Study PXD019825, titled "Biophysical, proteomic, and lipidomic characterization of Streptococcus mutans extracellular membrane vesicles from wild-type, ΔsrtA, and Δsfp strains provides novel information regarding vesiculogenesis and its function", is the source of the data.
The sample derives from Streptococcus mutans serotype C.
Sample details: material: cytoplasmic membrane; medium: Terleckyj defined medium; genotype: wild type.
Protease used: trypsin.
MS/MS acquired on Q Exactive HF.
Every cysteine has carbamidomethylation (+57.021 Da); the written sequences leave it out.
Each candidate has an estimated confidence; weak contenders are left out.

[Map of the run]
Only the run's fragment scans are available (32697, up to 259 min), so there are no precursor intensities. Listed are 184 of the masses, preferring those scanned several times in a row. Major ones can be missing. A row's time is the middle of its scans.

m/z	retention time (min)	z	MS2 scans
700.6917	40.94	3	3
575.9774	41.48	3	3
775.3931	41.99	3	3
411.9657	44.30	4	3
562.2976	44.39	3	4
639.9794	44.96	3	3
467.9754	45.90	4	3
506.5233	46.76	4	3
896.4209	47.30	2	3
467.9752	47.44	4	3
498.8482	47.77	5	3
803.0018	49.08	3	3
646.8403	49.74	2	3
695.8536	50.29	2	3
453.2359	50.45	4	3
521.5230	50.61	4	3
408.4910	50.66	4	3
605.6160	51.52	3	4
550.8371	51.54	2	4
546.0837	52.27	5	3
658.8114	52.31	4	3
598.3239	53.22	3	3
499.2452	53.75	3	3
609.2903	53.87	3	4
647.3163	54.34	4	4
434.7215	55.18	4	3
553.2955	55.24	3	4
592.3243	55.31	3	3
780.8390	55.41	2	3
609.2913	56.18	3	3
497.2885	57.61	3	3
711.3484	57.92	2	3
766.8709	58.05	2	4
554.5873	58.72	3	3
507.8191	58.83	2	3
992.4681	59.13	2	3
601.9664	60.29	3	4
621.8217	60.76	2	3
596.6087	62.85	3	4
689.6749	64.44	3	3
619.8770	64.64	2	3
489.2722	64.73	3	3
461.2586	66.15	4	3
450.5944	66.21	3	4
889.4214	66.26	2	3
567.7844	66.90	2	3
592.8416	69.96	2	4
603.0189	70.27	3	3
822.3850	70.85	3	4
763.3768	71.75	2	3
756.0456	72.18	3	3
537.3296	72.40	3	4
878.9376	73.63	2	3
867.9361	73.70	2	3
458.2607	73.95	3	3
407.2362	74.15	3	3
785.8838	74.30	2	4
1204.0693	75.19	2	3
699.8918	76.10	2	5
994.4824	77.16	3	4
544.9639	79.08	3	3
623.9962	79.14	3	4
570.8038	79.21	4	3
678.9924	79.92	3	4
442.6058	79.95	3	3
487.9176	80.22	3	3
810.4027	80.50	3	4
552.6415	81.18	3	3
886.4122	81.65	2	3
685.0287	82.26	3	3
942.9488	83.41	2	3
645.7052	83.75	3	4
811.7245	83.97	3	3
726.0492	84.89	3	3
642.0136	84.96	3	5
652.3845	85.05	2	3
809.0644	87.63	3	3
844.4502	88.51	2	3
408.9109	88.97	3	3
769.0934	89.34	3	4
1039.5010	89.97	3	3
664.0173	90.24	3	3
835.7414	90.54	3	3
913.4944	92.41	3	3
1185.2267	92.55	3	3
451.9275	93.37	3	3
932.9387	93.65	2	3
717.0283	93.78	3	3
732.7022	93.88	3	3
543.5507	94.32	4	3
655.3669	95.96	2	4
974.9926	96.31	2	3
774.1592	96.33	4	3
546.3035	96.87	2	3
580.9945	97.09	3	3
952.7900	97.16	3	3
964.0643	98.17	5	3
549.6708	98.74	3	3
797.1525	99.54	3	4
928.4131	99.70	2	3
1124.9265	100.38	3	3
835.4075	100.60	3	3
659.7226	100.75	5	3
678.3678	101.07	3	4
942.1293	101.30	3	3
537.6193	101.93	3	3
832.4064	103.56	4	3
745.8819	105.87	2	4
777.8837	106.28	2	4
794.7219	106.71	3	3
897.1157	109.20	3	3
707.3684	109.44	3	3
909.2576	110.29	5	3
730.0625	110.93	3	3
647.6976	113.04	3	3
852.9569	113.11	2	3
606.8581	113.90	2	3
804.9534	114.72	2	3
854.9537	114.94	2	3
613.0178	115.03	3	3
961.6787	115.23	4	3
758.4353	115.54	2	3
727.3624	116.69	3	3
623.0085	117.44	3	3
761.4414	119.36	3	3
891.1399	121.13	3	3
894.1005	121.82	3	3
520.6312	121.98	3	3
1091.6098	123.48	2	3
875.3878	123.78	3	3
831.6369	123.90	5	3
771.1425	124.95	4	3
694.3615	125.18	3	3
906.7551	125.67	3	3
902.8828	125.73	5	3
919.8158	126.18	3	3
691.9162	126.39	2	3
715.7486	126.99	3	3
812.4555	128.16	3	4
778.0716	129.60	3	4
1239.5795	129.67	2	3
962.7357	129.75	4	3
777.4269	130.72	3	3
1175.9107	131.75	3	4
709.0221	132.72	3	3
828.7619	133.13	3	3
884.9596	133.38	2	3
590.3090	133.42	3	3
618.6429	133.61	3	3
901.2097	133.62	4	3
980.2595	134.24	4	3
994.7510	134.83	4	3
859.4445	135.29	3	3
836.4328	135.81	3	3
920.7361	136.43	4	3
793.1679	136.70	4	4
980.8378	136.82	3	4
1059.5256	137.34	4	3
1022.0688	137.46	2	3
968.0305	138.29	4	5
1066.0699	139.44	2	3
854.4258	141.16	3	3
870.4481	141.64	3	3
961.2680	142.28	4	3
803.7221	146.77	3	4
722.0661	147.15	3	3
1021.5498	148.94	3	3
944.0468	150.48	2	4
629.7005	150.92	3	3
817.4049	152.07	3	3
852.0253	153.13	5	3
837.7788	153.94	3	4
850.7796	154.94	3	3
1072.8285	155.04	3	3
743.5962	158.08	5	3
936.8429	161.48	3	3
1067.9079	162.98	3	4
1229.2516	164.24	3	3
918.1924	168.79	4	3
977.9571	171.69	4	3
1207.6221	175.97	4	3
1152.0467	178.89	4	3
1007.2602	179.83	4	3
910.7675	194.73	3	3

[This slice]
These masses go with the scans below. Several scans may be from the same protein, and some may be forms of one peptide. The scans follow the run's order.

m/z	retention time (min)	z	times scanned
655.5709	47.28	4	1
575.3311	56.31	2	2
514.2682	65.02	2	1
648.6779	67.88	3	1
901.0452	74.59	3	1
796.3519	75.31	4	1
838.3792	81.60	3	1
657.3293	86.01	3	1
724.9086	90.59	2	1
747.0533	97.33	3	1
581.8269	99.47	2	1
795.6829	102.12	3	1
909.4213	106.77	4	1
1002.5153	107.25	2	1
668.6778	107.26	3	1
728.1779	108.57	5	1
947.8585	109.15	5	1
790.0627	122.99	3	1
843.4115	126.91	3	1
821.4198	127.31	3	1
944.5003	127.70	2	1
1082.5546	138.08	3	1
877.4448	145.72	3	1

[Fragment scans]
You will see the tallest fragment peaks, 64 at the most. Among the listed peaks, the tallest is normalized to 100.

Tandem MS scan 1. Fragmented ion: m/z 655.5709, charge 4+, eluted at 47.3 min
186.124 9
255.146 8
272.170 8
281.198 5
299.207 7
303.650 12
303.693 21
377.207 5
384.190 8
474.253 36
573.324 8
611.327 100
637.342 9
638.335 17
Peaks accounted for:
* 377.207 = y3
* 474.253 = y4
* 573.324 = y5
* 186.124 = b2
* 299.207 = b3
* 281.198 = b3-H2O
Best candidate: GKLPCFNNNAHYSVATASNVPTEK, about even
From: ATP-binding protein (SMU_683, Q8DV33), if the peptide is right

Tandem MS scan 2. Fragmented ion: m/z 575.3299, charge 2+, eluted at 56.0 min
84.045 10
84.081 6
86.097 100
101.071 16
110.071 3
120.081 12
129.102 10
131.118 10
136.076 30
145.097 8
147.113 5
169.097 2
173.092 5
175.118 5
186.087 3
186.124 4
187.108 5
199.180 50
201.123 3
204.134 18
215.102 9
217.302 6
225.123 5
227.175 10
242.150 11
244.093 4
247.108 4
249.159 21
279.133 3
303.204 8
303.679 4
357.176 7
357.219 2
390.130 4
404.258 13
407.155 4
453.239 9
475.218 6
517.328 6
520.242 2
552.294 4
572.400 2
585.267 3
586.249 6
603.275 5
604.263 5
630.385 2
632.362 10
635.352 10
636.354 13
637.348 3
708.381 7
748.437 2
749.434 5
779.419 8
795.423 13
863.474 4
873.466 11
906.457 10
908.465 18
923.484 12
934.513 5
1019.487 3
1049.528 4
Peaks accounted for:
* 147.113 = y1
* 204.134 = y2
* 303.204 = y3
* 632.362 = y6
* 795.423 = y7
* 923.484 = y8
* 227.175 = b2
* 129.102 = y1-H2O
* 186.124 = y2-H2O
* 187.108 = y2-NH3
* 906.457 = y8-NH3
* 453.239 = y8-H2O++
* 199.180 = a2
* 201.123 = internal TV
* 242.150 = internal IQ
* 407.155 = internal QYD
* 520.242 = internal IQYD
* 84.045 = immonium Q-NH3
* 84.081 = immonium K-NH3
* 86.097 = immonium L/I
* 101.071 = immonium Q
* 136.076 = immonium Y
Best candidate: LIQYDITVGK, almost certain
From: ORF7 protein (ORF7, O82879)

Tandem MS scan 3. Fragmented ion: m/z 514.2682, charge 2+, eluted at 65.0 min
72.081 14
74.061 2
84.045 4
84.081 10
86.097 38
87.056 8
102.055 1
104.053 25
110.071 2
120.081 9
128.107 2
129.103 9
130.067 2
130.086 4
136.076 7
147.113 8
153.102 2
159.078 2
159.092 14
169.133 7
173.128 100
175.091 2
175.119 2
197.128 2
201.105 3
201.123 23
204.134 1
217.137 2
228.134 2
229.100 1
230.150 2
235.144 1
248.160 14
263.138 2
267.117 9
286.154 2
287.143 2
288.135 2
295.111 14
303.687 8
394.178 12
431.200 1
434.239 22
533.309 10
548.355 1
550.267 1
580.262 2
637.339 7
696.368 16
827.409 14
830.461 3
Peaks accounted for:
* 147.113 = y1
* 248.160 = y2
* 434.239 = y3
* 533.309 = y4
* 696.368 = y5
* 827.409 = y6
* 201.123 = b2
* 129.103 = y1-H2O
* 130.086 = y1-NH3
* 230.150 = y2-H2O
* 173.128 = a2
* 235.144 = internal YV-CO
* 263.138 = internal YV
* 267.117 = internal MY-CO
* 286.154 = internal VW
* 288.135 = internal WT
* 295.111 = internal MY
* 394.178 = internal MYV
* 550.267 = internal YVWT
* 580.262 = internal MYVW
* 72.081 = immonium V
* 74.061 = immonium T
* 84.081 = immonium K-NH3
* 86.097 = immonium L/I
* 104.053 = immonium M
* 136.076 = immonium Y
* 159.092 = immonium W
Best candidate: SLMYVWTK, almost certain
From: ORF7 protein (ORF7, O82879)

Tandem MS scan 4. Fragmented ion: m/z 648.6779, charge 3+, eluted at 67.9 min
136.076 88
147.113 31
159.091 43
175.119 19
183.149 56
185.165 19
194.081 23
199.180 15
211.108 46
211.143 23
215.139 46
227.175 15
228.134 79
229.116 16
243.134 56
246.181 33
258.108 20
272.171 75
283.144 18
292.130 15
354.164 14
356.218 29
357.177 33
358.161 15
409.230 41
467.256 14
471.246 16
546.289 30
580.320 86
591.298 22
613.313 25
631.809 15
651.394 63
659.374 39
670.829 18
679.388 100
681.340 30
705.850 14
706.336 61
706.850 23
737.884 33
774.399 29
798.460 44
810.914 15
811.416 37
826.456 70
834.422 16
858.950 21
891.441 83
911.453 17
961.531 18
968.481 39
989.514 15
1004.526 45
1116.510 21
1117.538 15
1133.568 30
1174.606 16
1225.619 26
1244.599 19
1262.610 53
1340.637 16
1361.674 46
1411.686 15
Peaks accounted for:
* 147.113 = y1
* 246.181 = y2
* 591.298 = y5
* 834.422 = y7
* 891.441 = y8
* 1004.526 = y9
* 1133.568 = y10
* 1262.610 = y11
* 631.809 = y11++
* 1361.674 = y12
* 681.340 = y12++
* 737.884 = y13++
* 858.950 = y15++
* 228.134 = b2
* 357.177 = b3
* 1244.599 = y11-H2O
* 211.108 = b2-NH3
* 356.218 = internal EII
* 358.161 = internal VEE
* 471.246 = internal IVEE
Best candidate: VQEIIVEELGKDTDEVK, almost certain
From: Acyl carrier protein (acp, Q8DSN3)

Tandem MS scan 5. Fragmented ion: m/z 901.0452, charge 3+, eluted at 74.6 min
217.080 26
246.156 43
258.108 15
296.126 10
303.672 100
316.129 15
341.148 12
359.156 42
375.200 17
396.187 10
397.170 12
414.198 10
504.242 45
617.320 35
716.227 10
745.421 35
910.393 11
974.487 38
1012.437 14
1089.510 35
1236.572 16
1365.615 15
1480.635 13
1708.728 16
Peaks accounted for:
* 246.156 = y2
* 375.200 = y3
* 504.242 = y4
* 617.320 = y5
* 745.421 = y6
* 974.487 = y8
* 1089.510 = y9
* 1236.572 = y10
* 1365.615 = y11
* 1480.635 = y12
* 1708.728 = y14
* 1012.437 = y16++
* 258.108 = b3
* 359.156 = b4
* 910.393 = y15-H2O++
* 341.148 = b4-H2O
* 217.080 = internal DT
* 316.129 = internal WE
Best candidate: AADTMGMWENNDEFDNDKIEEAR, almost certain
From: Endonuclease (SMU_1485c, Q8DT81)

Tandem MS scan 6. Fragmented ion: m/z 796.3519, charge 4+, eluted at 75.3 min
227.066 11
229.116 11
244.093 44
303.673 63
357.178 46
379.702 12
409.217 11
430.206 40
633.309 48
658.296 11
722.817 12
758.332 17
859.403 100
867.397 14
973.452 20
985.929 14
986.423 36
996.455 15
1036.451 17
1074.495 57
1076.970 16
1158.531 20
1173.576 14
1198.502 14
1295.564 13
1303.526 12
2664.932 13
Peaks accounted for:
* 409.217 = y3
* 633.309 = y5
* 859.403 = y7
* 430.206 = y7++
* 973.452 = y8
* 1074.495 = y9
* 1173.576 = y10
* 996.455 = y16++
* 229.116 = b2
* 357.178 = b3
* 658.296 = b6-NH3
* 244.093 = internal DQ
Best candidate: IDQFNGLENCFEYHNQVTNPESHFSR, highly likely
From: ATP-binding protein (SMU_683, Q8DV33)

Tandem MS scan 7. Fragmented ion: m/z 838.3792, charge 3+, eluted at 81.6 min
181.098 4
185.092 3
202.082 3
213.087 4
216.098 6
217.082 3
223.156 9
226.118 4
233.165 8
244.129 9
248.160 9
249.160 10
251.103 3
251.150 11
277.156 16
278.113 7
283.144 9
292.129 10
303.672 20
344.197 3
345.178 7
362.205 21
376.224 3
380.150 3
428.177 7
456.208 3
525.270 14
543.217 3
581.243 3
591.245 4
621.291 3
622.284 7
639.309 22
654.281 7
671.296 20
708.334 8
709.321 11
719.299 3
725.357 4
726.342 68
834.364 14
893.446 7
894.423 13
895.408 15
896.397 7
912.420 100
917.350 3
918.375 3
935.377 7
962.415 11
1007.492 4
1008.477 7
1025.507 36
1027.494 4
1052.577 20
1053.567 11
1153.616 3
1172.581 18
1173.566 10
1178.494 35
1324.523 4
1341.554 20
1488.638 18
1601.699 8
Peaks accounted for:
* 248.160 = y2
* 362.205 = y3
* 525.270 = y4
* 639.309 = y5
* 726.342 = y6
* 912.420 = y7
* 1025.507 = y8
* 1172.581 = y9
* 244.129 = b2
* 456.208 = b4
* 671.296 = b6
* 834.364 = b7
* 962.415 = b8
* 1178.494 = b10
* 1341.554 = b11
* 1488.638 = b12
* 1601.699 = b13
* 344.197 = y3-H2O
* 345.178 = y3-NH3
* 621.291 = y5-H2O
* 622.284 = y5-NH3
* 708.334 = y6-H2O
* 709.321 = y6-NH3
* 894.423 = y7-H2O
* 895.408 = y7-NH3
* 1007.492 = y8-H2O
* 1008.477 = y8-NH3
* 226.118 = b2-H2O
* 654.281 = b6-NH3
* 581.243 = b10-NH3++
* 1324.523 = b11-NH3
* 185.092 = internal DP-CO
* 202.082 = internal SN
* 213.087 = internal DP
* 216.098 = internal SQ
* 217.082 = internal TD
* 278.113 = internal NY
* 292.129 = internal QY
* 428.177 = internal PDSQ
* 719.299 = internal PDSQYQ
Best candidate: KDPDSQYQTDYFIWSNYNTK, almost certain
From: ORF7 protein (ORF7, O82879)

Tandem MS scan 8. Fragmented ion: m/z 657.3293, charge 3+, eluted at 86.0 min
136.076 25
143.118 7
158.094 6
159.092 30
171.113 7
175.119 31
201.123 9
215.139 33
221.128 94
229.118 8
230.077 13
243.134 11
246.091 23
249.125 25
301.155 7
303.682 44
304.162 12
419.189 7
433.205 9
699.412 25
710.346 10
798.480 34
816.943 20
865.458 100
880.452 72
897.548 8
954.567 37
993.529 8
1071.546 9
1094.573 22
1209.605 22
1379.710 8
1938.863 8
Peaks accounted for:
* 175.119 = y1
* 419.189 = y3
* 710.346 = y5
* 880.452 = y7
* 993.529 = y8
* 1094.573 = y9
* 1209.605 = y10
* 1379.710 = y12
* 249.125 = b2
* 158.094 = y1-NH3
* 221.128 = a2
* 143.118 = internal LG-CO
* 171.113 = internal LG
* 201.123 = internal DL-CO
* 215.139 = internal TI
* 229.118 = internal DL
* 230.077 = internal ND
* 136.076 = immonium Y
Best candidate: TFNDLGLDTIGIYKEDR, highly likely
From: CapA family protein (IGS65_003910, A0AAX1K4B7)

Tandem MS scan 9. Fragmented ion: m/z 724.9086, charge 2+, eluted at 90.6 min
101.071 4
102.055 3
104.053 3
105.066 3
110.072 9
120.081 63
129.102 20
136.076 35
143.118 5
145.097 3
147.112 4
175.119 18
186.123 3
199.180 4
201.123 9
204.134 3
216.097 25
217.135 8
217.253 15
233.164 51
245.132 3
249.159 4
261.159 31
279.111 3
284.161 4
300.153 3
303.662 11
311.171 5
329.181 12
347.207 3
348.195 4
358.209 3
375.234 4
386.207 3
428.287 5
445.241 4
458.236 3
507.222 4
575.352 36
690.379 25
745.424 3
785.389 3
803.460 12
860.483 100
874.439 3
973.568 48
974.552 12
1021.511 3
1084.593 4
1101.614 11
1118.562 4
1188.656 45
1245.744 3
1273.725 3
Peaks accounted for:
* 175.119 = y1
* 375.234 = y3
* 575.352 = y5
* 690.379 = y6
* 803.460 = y7
* 860.483 = y8
* 973.568 = y9
* 1101.614 = y10
* 1188.656 = y11
* 261.159 = b2
* 348.195 = b3
* 358.209 = y3-NH3
* 1084.593 = y10-NH3
* 458.236 = b4-H2O
* 233.164 = a2
* 201.123 = internal LS
* 216.097 = internal SQ
* 311.171 = internal LSQ-H2O
* 329.181 = internal LSQ
* 101.071 = immonium Q
* 120.081 = immonium F
Best candidate: FLSQLGIDSLTVR, almost certain
From: ATP-binding protein (SMU_683, Q8DV33)

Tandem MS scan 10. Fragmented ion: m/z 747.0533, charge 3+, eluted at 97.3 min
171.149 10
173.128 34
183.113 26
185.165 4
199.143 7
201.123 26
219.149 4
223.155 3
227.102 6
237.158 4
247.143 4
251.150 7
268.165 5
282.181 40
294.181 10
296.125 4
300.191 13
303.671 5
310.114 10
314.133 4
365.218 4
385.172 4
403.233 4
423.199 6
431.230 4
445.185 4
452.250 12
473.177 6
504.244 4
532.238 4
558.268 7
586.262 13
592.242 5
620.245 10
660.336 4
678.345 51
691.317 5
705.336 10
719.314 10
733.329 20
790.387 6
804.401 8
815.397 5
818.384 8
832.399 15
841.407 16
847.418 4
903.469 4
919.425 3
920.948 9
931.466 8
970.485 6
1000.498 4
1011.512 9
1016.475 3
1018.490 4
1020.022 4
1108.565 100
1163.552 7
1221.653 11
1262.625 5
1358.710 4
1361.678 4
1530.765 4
Peaks accounted for:
* 294.181 = y2
* 365.218 = y3
* 183.113 = y3++
* 452.250 = y4
* 678.345 = y6
* 841.407 = y7
* 1011.512 = y9
* 1108.565 = y10
* 1221.653 = y11
* 1358.710 = y12
* 1530.765 = y14
* 847.418 = y15++
* 920.948 = y16++
* 970.485 = y17++
* 1020.022 = y18++
* 201.123 = b2
* 300.191 = b3
* 1018.490 = b9
* 660.336 = y6-H2O
* 282.181 = b3-H2O
* 173.128 = a2
* 171.149 = internal VV-CO
* 199.143 = internal VV
* 219.149 = internal VF-CO
* 223.155 = internal HL-CO
* 227.102 = internal PE
* 247.143 = internal VF
* 251.150 = internal HL
* 268.165 = internal LPG
* 296.125 = internal PES-H2O
* 310.114 = internal GDH
* 314.133 = internal PES
* 385.172 = internal PESA
* 423.199 = internal GDHL
* 431.230 = internal PGLY
* 473.177 = internal YGDH
* 532.238 = internal PESAF
Best candidate: VTVVFYGDHLPGLYPESAFK, almost certain
From: ORF7 protein (ORF7, O82879)

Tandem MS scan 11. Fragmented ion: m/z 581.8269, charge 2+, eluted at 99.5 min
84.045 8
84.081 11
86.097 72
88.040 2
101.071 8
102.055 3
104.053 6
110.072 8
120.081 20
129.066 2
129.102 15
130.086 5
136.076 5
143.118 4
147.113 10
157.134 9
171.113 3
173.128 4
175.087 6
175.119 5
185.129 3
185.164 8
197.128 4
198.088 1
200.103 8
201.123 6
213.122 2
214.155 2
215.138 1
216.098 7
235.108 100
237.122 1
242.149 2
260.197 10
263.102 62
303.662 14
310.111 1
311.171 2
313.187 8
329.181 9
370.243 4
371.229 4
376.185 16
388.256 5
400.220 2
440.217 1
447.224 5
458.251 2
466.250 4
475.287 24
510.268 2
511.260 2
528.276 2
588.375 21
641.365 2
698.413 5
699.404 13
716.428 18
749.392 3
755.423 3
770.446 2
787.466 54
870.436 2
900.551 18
Peaks accounted for:
* 147.113 = y1
* 260.197 = y2
* 388.256 = y3
* 475.287 = y4
* 588.375 = y5
* 716.428 = y6
* 787.466 = y7
* 900.551 = y8
* 263.102 = b2
* 376.185 = b3
* 447.224 = b4
* 129.102 = y1-H2O
* 130.086 = y1-NH3
* 370.243 = y3-H2O
* 371.229 = y3-NH3
* 698.413 = y6-H2O
* 699.404 = y6-NH3
* 770.446 = y7-NH3
* 88.040 = a1
* 235.108 = a2
* 157.134 = internal LA-CO
* 173.128 = internal LS-CO
* 185.129 = internal LA
* 198.088 = internal SQ-H2O
* 200.103 = internal AQ
* 201.123 = internal LS
* 214.155 = internal QL-CO
* 216.098 = internal SQ
* 242.149 = internal QL
* 311.171 = internal QLS-H2O
* 313.187 = internal LAQ
* 329.181 = internal QLS
* 400.220 = internal AQLS
* 84.045 = immonium Q-NH3
* 84.081 = immonium K-NH3
* 86.097 = immonium L/I
* 101.071 = immonium Q
* 120.081 = immonium F
Best candidate: DFLAQLSQLK, almost certain
From: ORF7 protein (ORF7, O82879)

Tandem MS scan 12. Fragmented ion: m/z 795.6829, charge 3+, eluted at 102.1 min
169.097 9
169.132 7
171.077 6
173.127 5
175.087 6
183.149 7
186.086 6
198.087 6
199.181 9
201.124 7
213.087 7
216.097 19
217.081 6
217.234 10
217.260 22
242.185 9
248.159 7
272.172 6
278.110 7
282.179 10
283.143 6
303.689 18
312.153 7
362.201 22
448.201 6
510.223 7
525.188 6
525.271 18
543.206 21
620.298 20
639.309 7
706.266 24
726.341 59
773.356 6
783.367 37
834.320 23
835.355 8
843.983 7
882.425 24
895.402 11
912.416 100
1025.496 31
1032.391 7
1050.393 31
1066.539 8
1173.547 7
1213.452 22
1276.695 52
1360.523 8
Relative to scan 7, the neutral mass is about 128.09 Da lighter. Shared peaks include that scan's y2, y3, y4, y5, y6, y7 and y8. Moved by the same mass: scan 7's b6 to 543.206 (b5 here), b7 to 706.266 (b6 here), b8 to 834.320 (b7 here), b10 to 1050.393 (b9 here), b11 to 1213.452 (b10 here).
Peaks accounted for:
* 248.159 = y2
* 362.201 = y3
* 525.271 = y4
* 639.309 = y5
* 726.341 = y6
* 912.416 = y7
* 1025.496 = y8
* 213.087 = b2
* 543.206 = b5
* 706.266 = b6
* 834.320 = b7
* 1050.393 = b9
* 1213.452 = b10
* 1360.523 = b11
* 895.402 = y7-NH3
* 448.201 = y7-NH3++
* 525.188 = b5-H2O
* 1032.391 = b9-H2O
* 198.087 = internal SQ-H2O
* 216.097 = internal SQ
* 217.081 = internal TD
* 278.110 = internal NY
Best candidate: DPDSQYQTDYFIWSNYNTK, almost certain
From: ORF7 protein (ORF7, O82879)

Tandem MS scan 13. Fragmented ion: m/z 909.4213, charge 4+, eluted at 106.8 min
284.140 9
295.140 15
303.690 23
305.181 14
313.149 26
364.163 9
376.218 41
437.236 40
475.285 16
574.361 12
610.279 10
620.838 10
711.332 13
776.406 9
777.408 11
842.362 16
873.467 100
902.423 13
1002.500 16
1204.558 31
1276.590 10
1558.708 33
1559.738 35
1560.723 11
Peaks accounted for:
* 305.181 = y3
* 376.218 = y4
* 475.285 = y5
* 574.361 = y6
* 776.406 = y8
* 873.467 = y9
* 437.236 = y9++
* 1002.500 = y10
* 1204.558 = y12
* 1558.708 = y15
* 902.423 = b8
* 610.279 = b6-NH3
* 284.140 = internal PW
* 295.140 = internal PSQ-H2O
* 313.149 = internal PSQ
Best candidate: INPSQSQFFSVMTMQNHVPWASDEPSDVVATGK, highly likely
From: ORF7 protein (ORF7, O82879)

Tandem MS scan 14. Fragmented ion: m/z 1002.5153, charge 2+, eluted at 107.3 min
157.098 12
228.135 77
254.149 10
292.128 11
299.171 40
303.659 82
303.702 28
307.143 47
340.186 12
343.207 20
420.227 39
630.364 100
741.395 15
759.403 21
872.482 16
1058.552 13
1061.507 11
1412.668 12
Peaks accounted for:
* 307.143 = y2
* 420.227 = y3
* 630.364 = y5
* 759.403 = y6
* 872.482 = y7
* 1058.552 = y8
* 157.098 = b2
* 228.135 = b3
* 299.171 = b4
* 741.395 = y6-H2O
* 1412.668 = y11-NH3
* 292.128 = internal YQ
* 340.186 = internal IEP
Best candidate: GVAALYQNEWIEPILCK, almost certain
From: ATP-binding protein (SMU_683, Q8DV33)

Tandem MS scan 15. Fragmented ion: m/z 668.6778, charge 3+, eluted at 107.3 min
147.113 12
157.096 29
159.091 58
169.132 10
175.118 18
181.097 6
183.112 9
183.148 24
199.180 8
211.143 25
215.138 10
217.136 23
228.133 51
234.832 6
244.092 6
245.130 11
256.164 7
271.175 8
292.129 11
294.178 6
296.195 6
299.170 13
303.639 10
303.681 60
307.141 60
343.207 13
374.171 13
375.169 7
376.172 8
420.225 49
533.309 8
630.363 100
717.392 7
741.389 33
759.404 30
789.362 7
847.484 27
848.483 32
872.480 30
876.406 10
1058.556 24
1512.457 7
Same neutral mass as scan 14, in a different charge state and at about the same time. Recurring here: scan 14's b3, b4, y2, y3, y5, y6, y7 and y8.
Peaks accounted for:
* 147.113 = y1
* 307.141 = y2
* 420.225 = y3
* 533.309 = y4
* 630.363 = y5
* 759.404 = y6
* 872.480 = y7
* 1058.556 = y8
* 157.096 = b2
* 228.133 = b3
* 299.170 = b4
* 741.389 = y6-H2O
* 271.175 = a4
* 183.148 = internal PI-CO
* 211.143 = internal PI
* 244.092 = internal NE
* 256.164 = internal AAL
* 292.129 = internal YQ
* 159.091 = immonium W
Best candidate: GVAALYQNEWIEPILCK, almost certain
From: ATP-binding protein (SMU_683, Q8DV33)

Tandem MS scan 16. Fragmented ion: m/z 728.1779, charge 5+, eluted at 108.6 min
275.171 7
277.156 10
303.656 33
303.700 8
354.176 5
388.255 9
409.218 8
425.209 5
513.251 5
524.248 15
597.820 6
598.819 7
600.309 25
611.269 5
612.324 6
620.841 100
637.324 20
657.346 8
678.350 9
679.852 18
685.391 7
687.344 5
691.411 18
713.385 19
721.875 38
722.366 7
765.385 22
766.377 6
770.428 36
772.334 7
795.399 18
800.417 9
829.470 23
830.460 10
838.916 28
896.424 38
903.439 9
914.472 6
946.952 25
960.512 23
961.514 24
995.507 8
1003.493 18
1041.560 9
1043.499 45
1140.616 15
Peaks accounted for:
* 620.841 = y11++
* 678.350 = y12++
* 721.875 = y13++
* 795.399 = y14++
* 838.916 = y15++
* 903.439 = y16++
* 946.952 = y17++
* 1003.493 = y18++
* 600.309 = b5
* 713.385 = b6
* 800.417 = b7
* 914.472 = b8
* 612.324 = y11-NH3++
* 513.251 = b9-NH3++
* 685.391 = a6
Best candidate: VRTENISNQTVIYILSESFSDPDRVQGVNLSR, highly likely
From: ORF7 protein (ORF7, O82879)

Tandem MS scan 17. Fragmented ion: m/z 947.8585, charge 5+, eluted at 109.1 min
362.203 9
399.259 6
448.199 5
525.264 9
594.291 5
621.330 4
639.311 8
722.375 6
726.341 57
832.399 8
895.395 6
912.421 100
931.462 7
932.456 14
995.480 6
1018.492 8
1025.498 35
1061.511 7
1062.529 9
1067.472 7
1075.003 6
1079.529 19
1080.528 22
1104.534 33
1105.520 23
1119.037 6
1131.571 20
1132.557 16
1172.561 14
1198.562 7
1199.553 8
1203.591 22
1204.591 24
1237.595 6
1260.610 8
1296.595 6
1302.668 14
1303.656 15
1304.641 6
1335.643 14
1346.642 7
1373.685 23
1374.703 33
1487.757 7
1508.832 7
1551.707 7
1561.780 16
Peaks accounted for:
* 362.203 = y3
* 525.264 = y4
* 639.311 = y5
* 726.341 = y6
* 912.421 = y7
* 1025.498 = y8
* 1172.561 = y9
* 1335.643 = y10
* 1551.707 = y12
* 399.259 = b4
* 1018.492 = b9
* 1131.571 = b10
* 1561.780 = b14
* 1061.511 = b28+++
* 895.395 = y7-NH3
* 448.199 = y7-NH3++
* 1373.685 = b25-NH3++
Best candidate: VTVVFYGDHLPGLYPESAFKKDPDSQYQTDYFIWSNYNTK at M+2, highly likely
From: ORF7 protein (ORF7, O82879)

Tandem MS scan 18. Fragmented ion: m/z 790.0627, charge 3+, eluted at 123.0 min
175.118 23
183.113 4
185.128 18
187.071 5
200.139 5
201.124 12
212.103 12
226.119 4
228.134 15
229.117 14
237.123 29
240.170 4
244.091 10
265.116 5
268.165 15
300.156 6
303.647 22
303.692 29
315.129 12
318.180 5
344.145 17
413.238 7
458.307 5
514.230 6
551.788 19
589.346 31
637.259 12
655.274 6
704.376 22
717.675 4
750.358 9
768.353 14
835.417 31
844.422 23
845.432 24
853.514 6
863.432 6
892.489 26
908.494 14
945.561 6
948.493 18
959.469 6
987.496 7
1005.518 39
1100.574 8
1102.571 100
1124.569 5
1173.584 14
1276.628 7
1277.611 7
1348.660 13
Peaks accounted for:
* 175.118 = y1
* 458.307 = y4
* 589.346 = y5
* 704.376 = y6
* 835.417 = y7
* 948.493 = y8
* 1005.518 = y9
* 1102.571 = y10
* 551.788 = y10++
* 265.116 = b2
* 655.274 = b6
* 768.353 = b7
* 637.259 = b6-H2O
* 863.432 = b8-H2O
* 237.123 = a2
* 185.128 = internal IA
* 187.071 = internal GE
* 226.119 = internal APG
* 244.091 = internal DQ
* 268.165 = internal PGL
* 300.156 = internal IAD
* 315.129 = internal ADQ
* 318.180 = internal GFI
* 413.238 = internal IIAD
* 514.230 = internal PGLMD
Best candidate: TYGEGFIIADQAPGLMDMAVIR, almost certain
From: ATP-binding protein (SMU_683, Q8DV33)

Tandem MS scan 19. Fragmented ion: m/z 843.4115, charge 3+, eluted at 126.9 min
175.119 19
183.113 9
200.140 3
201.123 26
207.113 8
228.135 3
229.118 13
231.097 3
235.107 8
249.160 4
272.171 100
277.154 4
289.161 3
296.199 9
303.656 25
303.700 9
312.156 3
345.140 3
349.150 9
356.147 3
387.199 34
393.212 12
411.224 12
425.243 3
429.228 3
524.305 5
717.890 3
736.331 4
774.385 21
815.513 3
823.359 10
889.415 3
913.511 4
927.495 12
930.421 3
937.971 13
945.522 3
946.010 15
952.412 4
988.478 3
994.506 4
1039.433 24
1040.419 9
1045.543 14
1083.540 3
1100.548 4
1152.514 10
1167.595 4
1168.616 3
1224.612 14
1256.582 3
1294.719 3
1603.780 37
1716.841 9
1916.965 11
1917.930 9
Peaks accounted for:
* 175.119 = y1
* 387.199 = y3
* 736.331 = y6
* 823.359 = y7
* 1039.433 = y9
* 1152.514 = y10
* 231.097 = b2
* 345.140 = b3
* 1100.548 = b10
* 1083.540 = b10-NH3
Best candidate: TENISNQTVIYILSESFSDPDR, highly likely
From: ORF7 protein (ORF7, O82879)

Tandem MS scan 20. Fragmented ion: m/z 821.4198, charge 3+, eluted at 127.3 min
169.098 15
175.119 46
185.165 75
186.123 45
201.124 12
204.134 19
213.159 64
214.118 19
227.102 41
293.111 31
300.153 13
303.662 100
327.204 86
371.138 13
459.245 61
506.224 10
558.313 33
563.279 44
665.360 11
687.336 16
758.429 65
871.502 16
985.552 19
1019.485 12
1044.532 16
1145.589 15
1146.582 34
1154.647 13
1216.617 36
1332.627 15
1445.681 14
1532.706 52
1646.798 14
Peaks accounted for:
* 175.119 = y1
* 459.245 = y3
* 558.313 = y4
* 758.429 = y6
* 871.502 = y7
* 985.552 = y8
* 1145.589 = y9
* 1216.617 = y10
* 1445.681 = y12
* 1532.706 = y13
* 213.159 = b2
* 327.204 = b3
* 185.165 = a2
* 186.123 = internal VN-CO
* 201.124 = internal LS
* 214.118 = internal VN
* 293.111 = internal YE
* 506.224 = internal NVYE
Best candidate: LVNVYEVLSNDACNISLVFHR, almost certain
From: ATP-binding protein (SMU_683, Q8DV33)

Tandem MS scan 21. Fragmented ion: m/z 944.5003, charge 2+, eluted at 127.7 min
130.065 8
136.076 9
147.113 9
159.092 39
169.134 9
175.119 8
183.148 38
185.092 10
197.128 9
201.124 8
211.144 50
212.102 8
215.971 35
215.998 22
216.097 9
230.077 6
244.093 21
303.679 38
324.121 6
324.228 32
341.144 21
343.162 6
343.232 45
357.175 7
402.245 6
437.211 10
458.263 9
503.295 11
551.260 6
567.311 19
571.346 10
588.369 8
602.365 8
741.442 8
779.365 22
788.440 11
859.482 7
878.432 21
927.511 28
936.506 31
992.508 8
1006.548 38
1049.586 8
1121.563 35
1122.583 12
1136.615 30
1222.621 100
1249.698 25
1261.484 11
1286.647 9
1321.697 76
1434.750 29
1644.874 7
Peaks accounted for:
* 175.119 = y1
* 402.245 = y3
* 503.295 = y4
* 602.365 = y5
* 788.440 = y6
* 859.482 = y7
* 1006.548 = y8
* 1121.563 = y9
* 1222.621 = y10
* 1321.697 = y11
* 1434.750 = y12
* 244.093 = b2
* 341.144 = b3
* 567.311 = b5
* 1286.647 = b11
* 324.121 = b3-NH3
* 437.211 = b4-NH3
* 216.097 = a2
* 183.148 = internal PL-CO
* 201.124 = internal VT
* 211.144 = internal PL
* 324.228 = internal PLL
* 159.092 = immonium W
Best candidate: NEPLLVTDFAWVTNIR, almost certain
From: ORF7 protein (ORF7, O82879)

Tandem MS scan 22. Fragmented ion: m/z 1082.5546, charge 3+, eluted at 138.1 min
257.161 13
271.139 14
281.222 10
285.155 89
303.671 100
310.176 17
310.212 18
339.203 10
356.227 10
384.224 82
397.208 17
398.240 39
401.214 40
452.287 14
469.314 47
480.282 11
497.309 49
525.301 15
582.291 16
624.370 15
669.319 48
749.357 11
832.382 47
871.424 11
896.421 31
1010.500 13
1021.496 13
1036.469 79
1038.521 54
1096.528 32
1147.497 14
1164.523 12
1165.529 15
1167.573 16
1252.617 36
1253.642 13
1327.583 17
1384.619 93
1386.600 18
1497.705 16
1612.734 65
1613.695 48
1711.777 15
Peaks accounted for:
* 310.176 = y2
* 397.208 = y3
* 582.291 = y5
* 669.319 = y6
* 832.382 = y7
* 1036.469 = y9
* 1164.523 = y10
* 1327.583 = y11
* 1384.619 = y12
* 1497.705 = y13
* 749.357 = y13++
* 1612.734 = y14
* 1711.777 = y15
* 384.224 = b4
* 497.309 = b5
* 1147.497 = y10-NH3
* 480.282 = b5-NH3
* 356.227 = a4
* 469.314 = a5
* 271.139 = internal VNG
* 285.155 = internal NGI
* 310.212 = internal IPV
* 525.301 = internal PVISQ
* 624.370 = internal PVISQV
* 1165.529 = y10 13C
Best candidate: IVNGIPVISQVNNWVDIGYQGFYSNASYK, highly likely
From: ORF7 protein (ORF7, O82879)

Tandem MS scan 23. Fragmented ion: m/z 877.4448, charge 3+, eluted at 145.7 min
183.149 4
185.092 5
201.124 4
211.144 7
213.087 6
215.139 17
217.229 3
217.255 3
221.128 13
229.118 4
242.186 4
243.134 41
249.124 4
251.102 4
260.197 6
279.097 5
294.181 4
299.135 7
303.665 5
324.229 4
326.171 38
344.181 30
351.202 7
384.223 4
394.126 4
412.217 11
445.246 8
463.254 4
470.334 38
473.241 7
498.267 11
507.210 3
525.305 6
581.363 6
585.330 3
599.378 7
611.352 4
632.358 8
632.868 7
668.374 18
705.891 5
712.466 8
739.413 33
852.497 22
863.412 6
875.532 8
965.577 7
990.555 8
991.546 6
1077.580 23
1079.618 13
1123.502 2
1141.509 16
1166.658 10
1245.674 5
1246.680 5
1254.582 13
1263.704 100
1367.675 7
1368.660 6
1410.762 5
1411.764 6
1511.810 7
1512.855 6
Peaks accounted for:
* 260.197 = y2
* 470.334 = y4
* 599.378 = y5
* 712.466 = y6
* 875.532 = y7
* 990.555 = y8
* 1077.580 = y9
* 242.186 = b2
* 585.330 = b5
* 863.412 = b7
* 1141.509 = b9
* 1254.582 = b10
* 1367.675 = b11
* 581.363 = y5-H2O
* 1245.674 = y10-H2O
* 1123.502 = b9-H2O
* 324.229 = internal PLL
* 394.126 = internal DYD
* 507.210 = internal DLDY
* 1246.680 = y10-H2O 13C
Best candidate: LKDLDYDYDILWSDYLEPLLK, almost certain
From: Endonuclease (SMU_1485c, Q8DT81)
Likely co-fragmented peptide: LETFPSNLIAGLFGFK, charge 2, m/z 877.48; its peaks: b2 243.134, y2 294.181, b3 344.181, y3 351.202, y5 611.352, y6 668.374, y7 739.413, y8 852.497, y9 965.577, y11 1166.658, y12 1263.704

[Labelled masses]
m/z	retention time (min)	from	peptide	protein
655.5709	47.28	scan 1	GKLPCFNNNAHYSVATASNVPTEK (uncertain)	ATP-binding protein (Q8DV33), if the peptide is right
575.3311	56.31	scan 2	LIQYDITVGK	ORF7
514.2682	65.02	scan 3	SLMYVWTK	ORF7
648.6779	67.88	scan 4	VQEIIVEELGKDTDEVK	acp
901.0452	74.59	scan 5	AADTMGMWENNDEFDNDKIEEAR	Endonuclease (Q8DT81)
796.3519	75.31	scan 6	IDQFNGLENCFEYHNQVTNPESHFSR	ATP-binding protein (Q8DV33)
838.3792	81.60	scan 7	KDPDSQYQTDYFIWSNYNTK	ORF7
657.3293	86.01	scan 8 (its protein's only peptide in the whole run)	TFNDLGLDTIGIYKEDR	CapA family protein (A0AAX1K4B7) (rests on one peptide)
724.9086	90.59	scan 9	FLSQLGIDSLTVR	ATP-binding protein (Q8DV33)
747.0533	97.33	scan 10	VTVVFYGDHLPGLYPESAFK	ORF7
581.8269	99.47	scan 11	DFLAQLSQLK	ORF7
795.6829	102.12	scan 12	DPDSQYQTDYFIWSNYNTK	ORF7
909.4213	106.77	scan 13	INPSQSQFFSVMTMQNHVPWASDEPSDVVATGK	ORF7
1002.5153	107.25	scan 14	GVAALYQNEWIEPILCK	ATP-binding protein (Q8DV33)
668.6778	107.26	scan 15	GVAALYQNEWIEPILCK	ATP-binding protein (Q8DV33)
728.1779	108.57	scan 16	VRTENISNQTVIYILSESFSDPDRVQGVNLSR	ORF7
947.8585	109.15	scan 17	VTVVFYGDHLPGLYPESAFKKDPDSQYQTDYFIWSNYNTK at M+2	ORF7
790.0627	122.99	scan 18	TYGEGFIIADQAPGLMDMAVIR	ATP-binding protein (Q8DV33)
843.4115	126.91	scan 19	TENISNQTVIYILSESFSDPDR	ORF7
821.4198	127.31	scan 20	LVNVYEVLSNDACNISLVFHR	ATP-binding protein (Q8DV33)
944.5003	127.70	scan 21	NEPLLVTDFAWVTNIR	ORF7
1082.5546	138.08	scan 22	IVNGIPVISQVNNWVDIGYQGFYSNASYK	ORF7
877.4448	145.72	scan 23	LKDLDYDYDILWSDYLEPLLK	Endonuclease (Q8DT81)

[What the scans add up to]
- Scans 2, 3, 7, 10, 11, 12, 13, 16, 17, 19, 21 and 22: 12 peptides of ORF7 protein (ORF7, O82879). These scans cover residues 296-311, 381-417, 452-483, 614-646, 672-681, 684-723 and 781-790 of its 803 residues.
- Scans 5 and 23: 2 peptides of Endonuclease (SMU_1485c, Q8DT81). These scans cover residues 465-487 and 517-537 of its 567 residues.
- Scans 6, 9, 14, 15, 18 and 20: 5 peptides of ATP-binding protein (SMU_683, Q8DV33). These scans cover residues 117-137, 903-924, 963-1005 and 1030-1042 of its 1137 residues. Scan 1 may belong here too.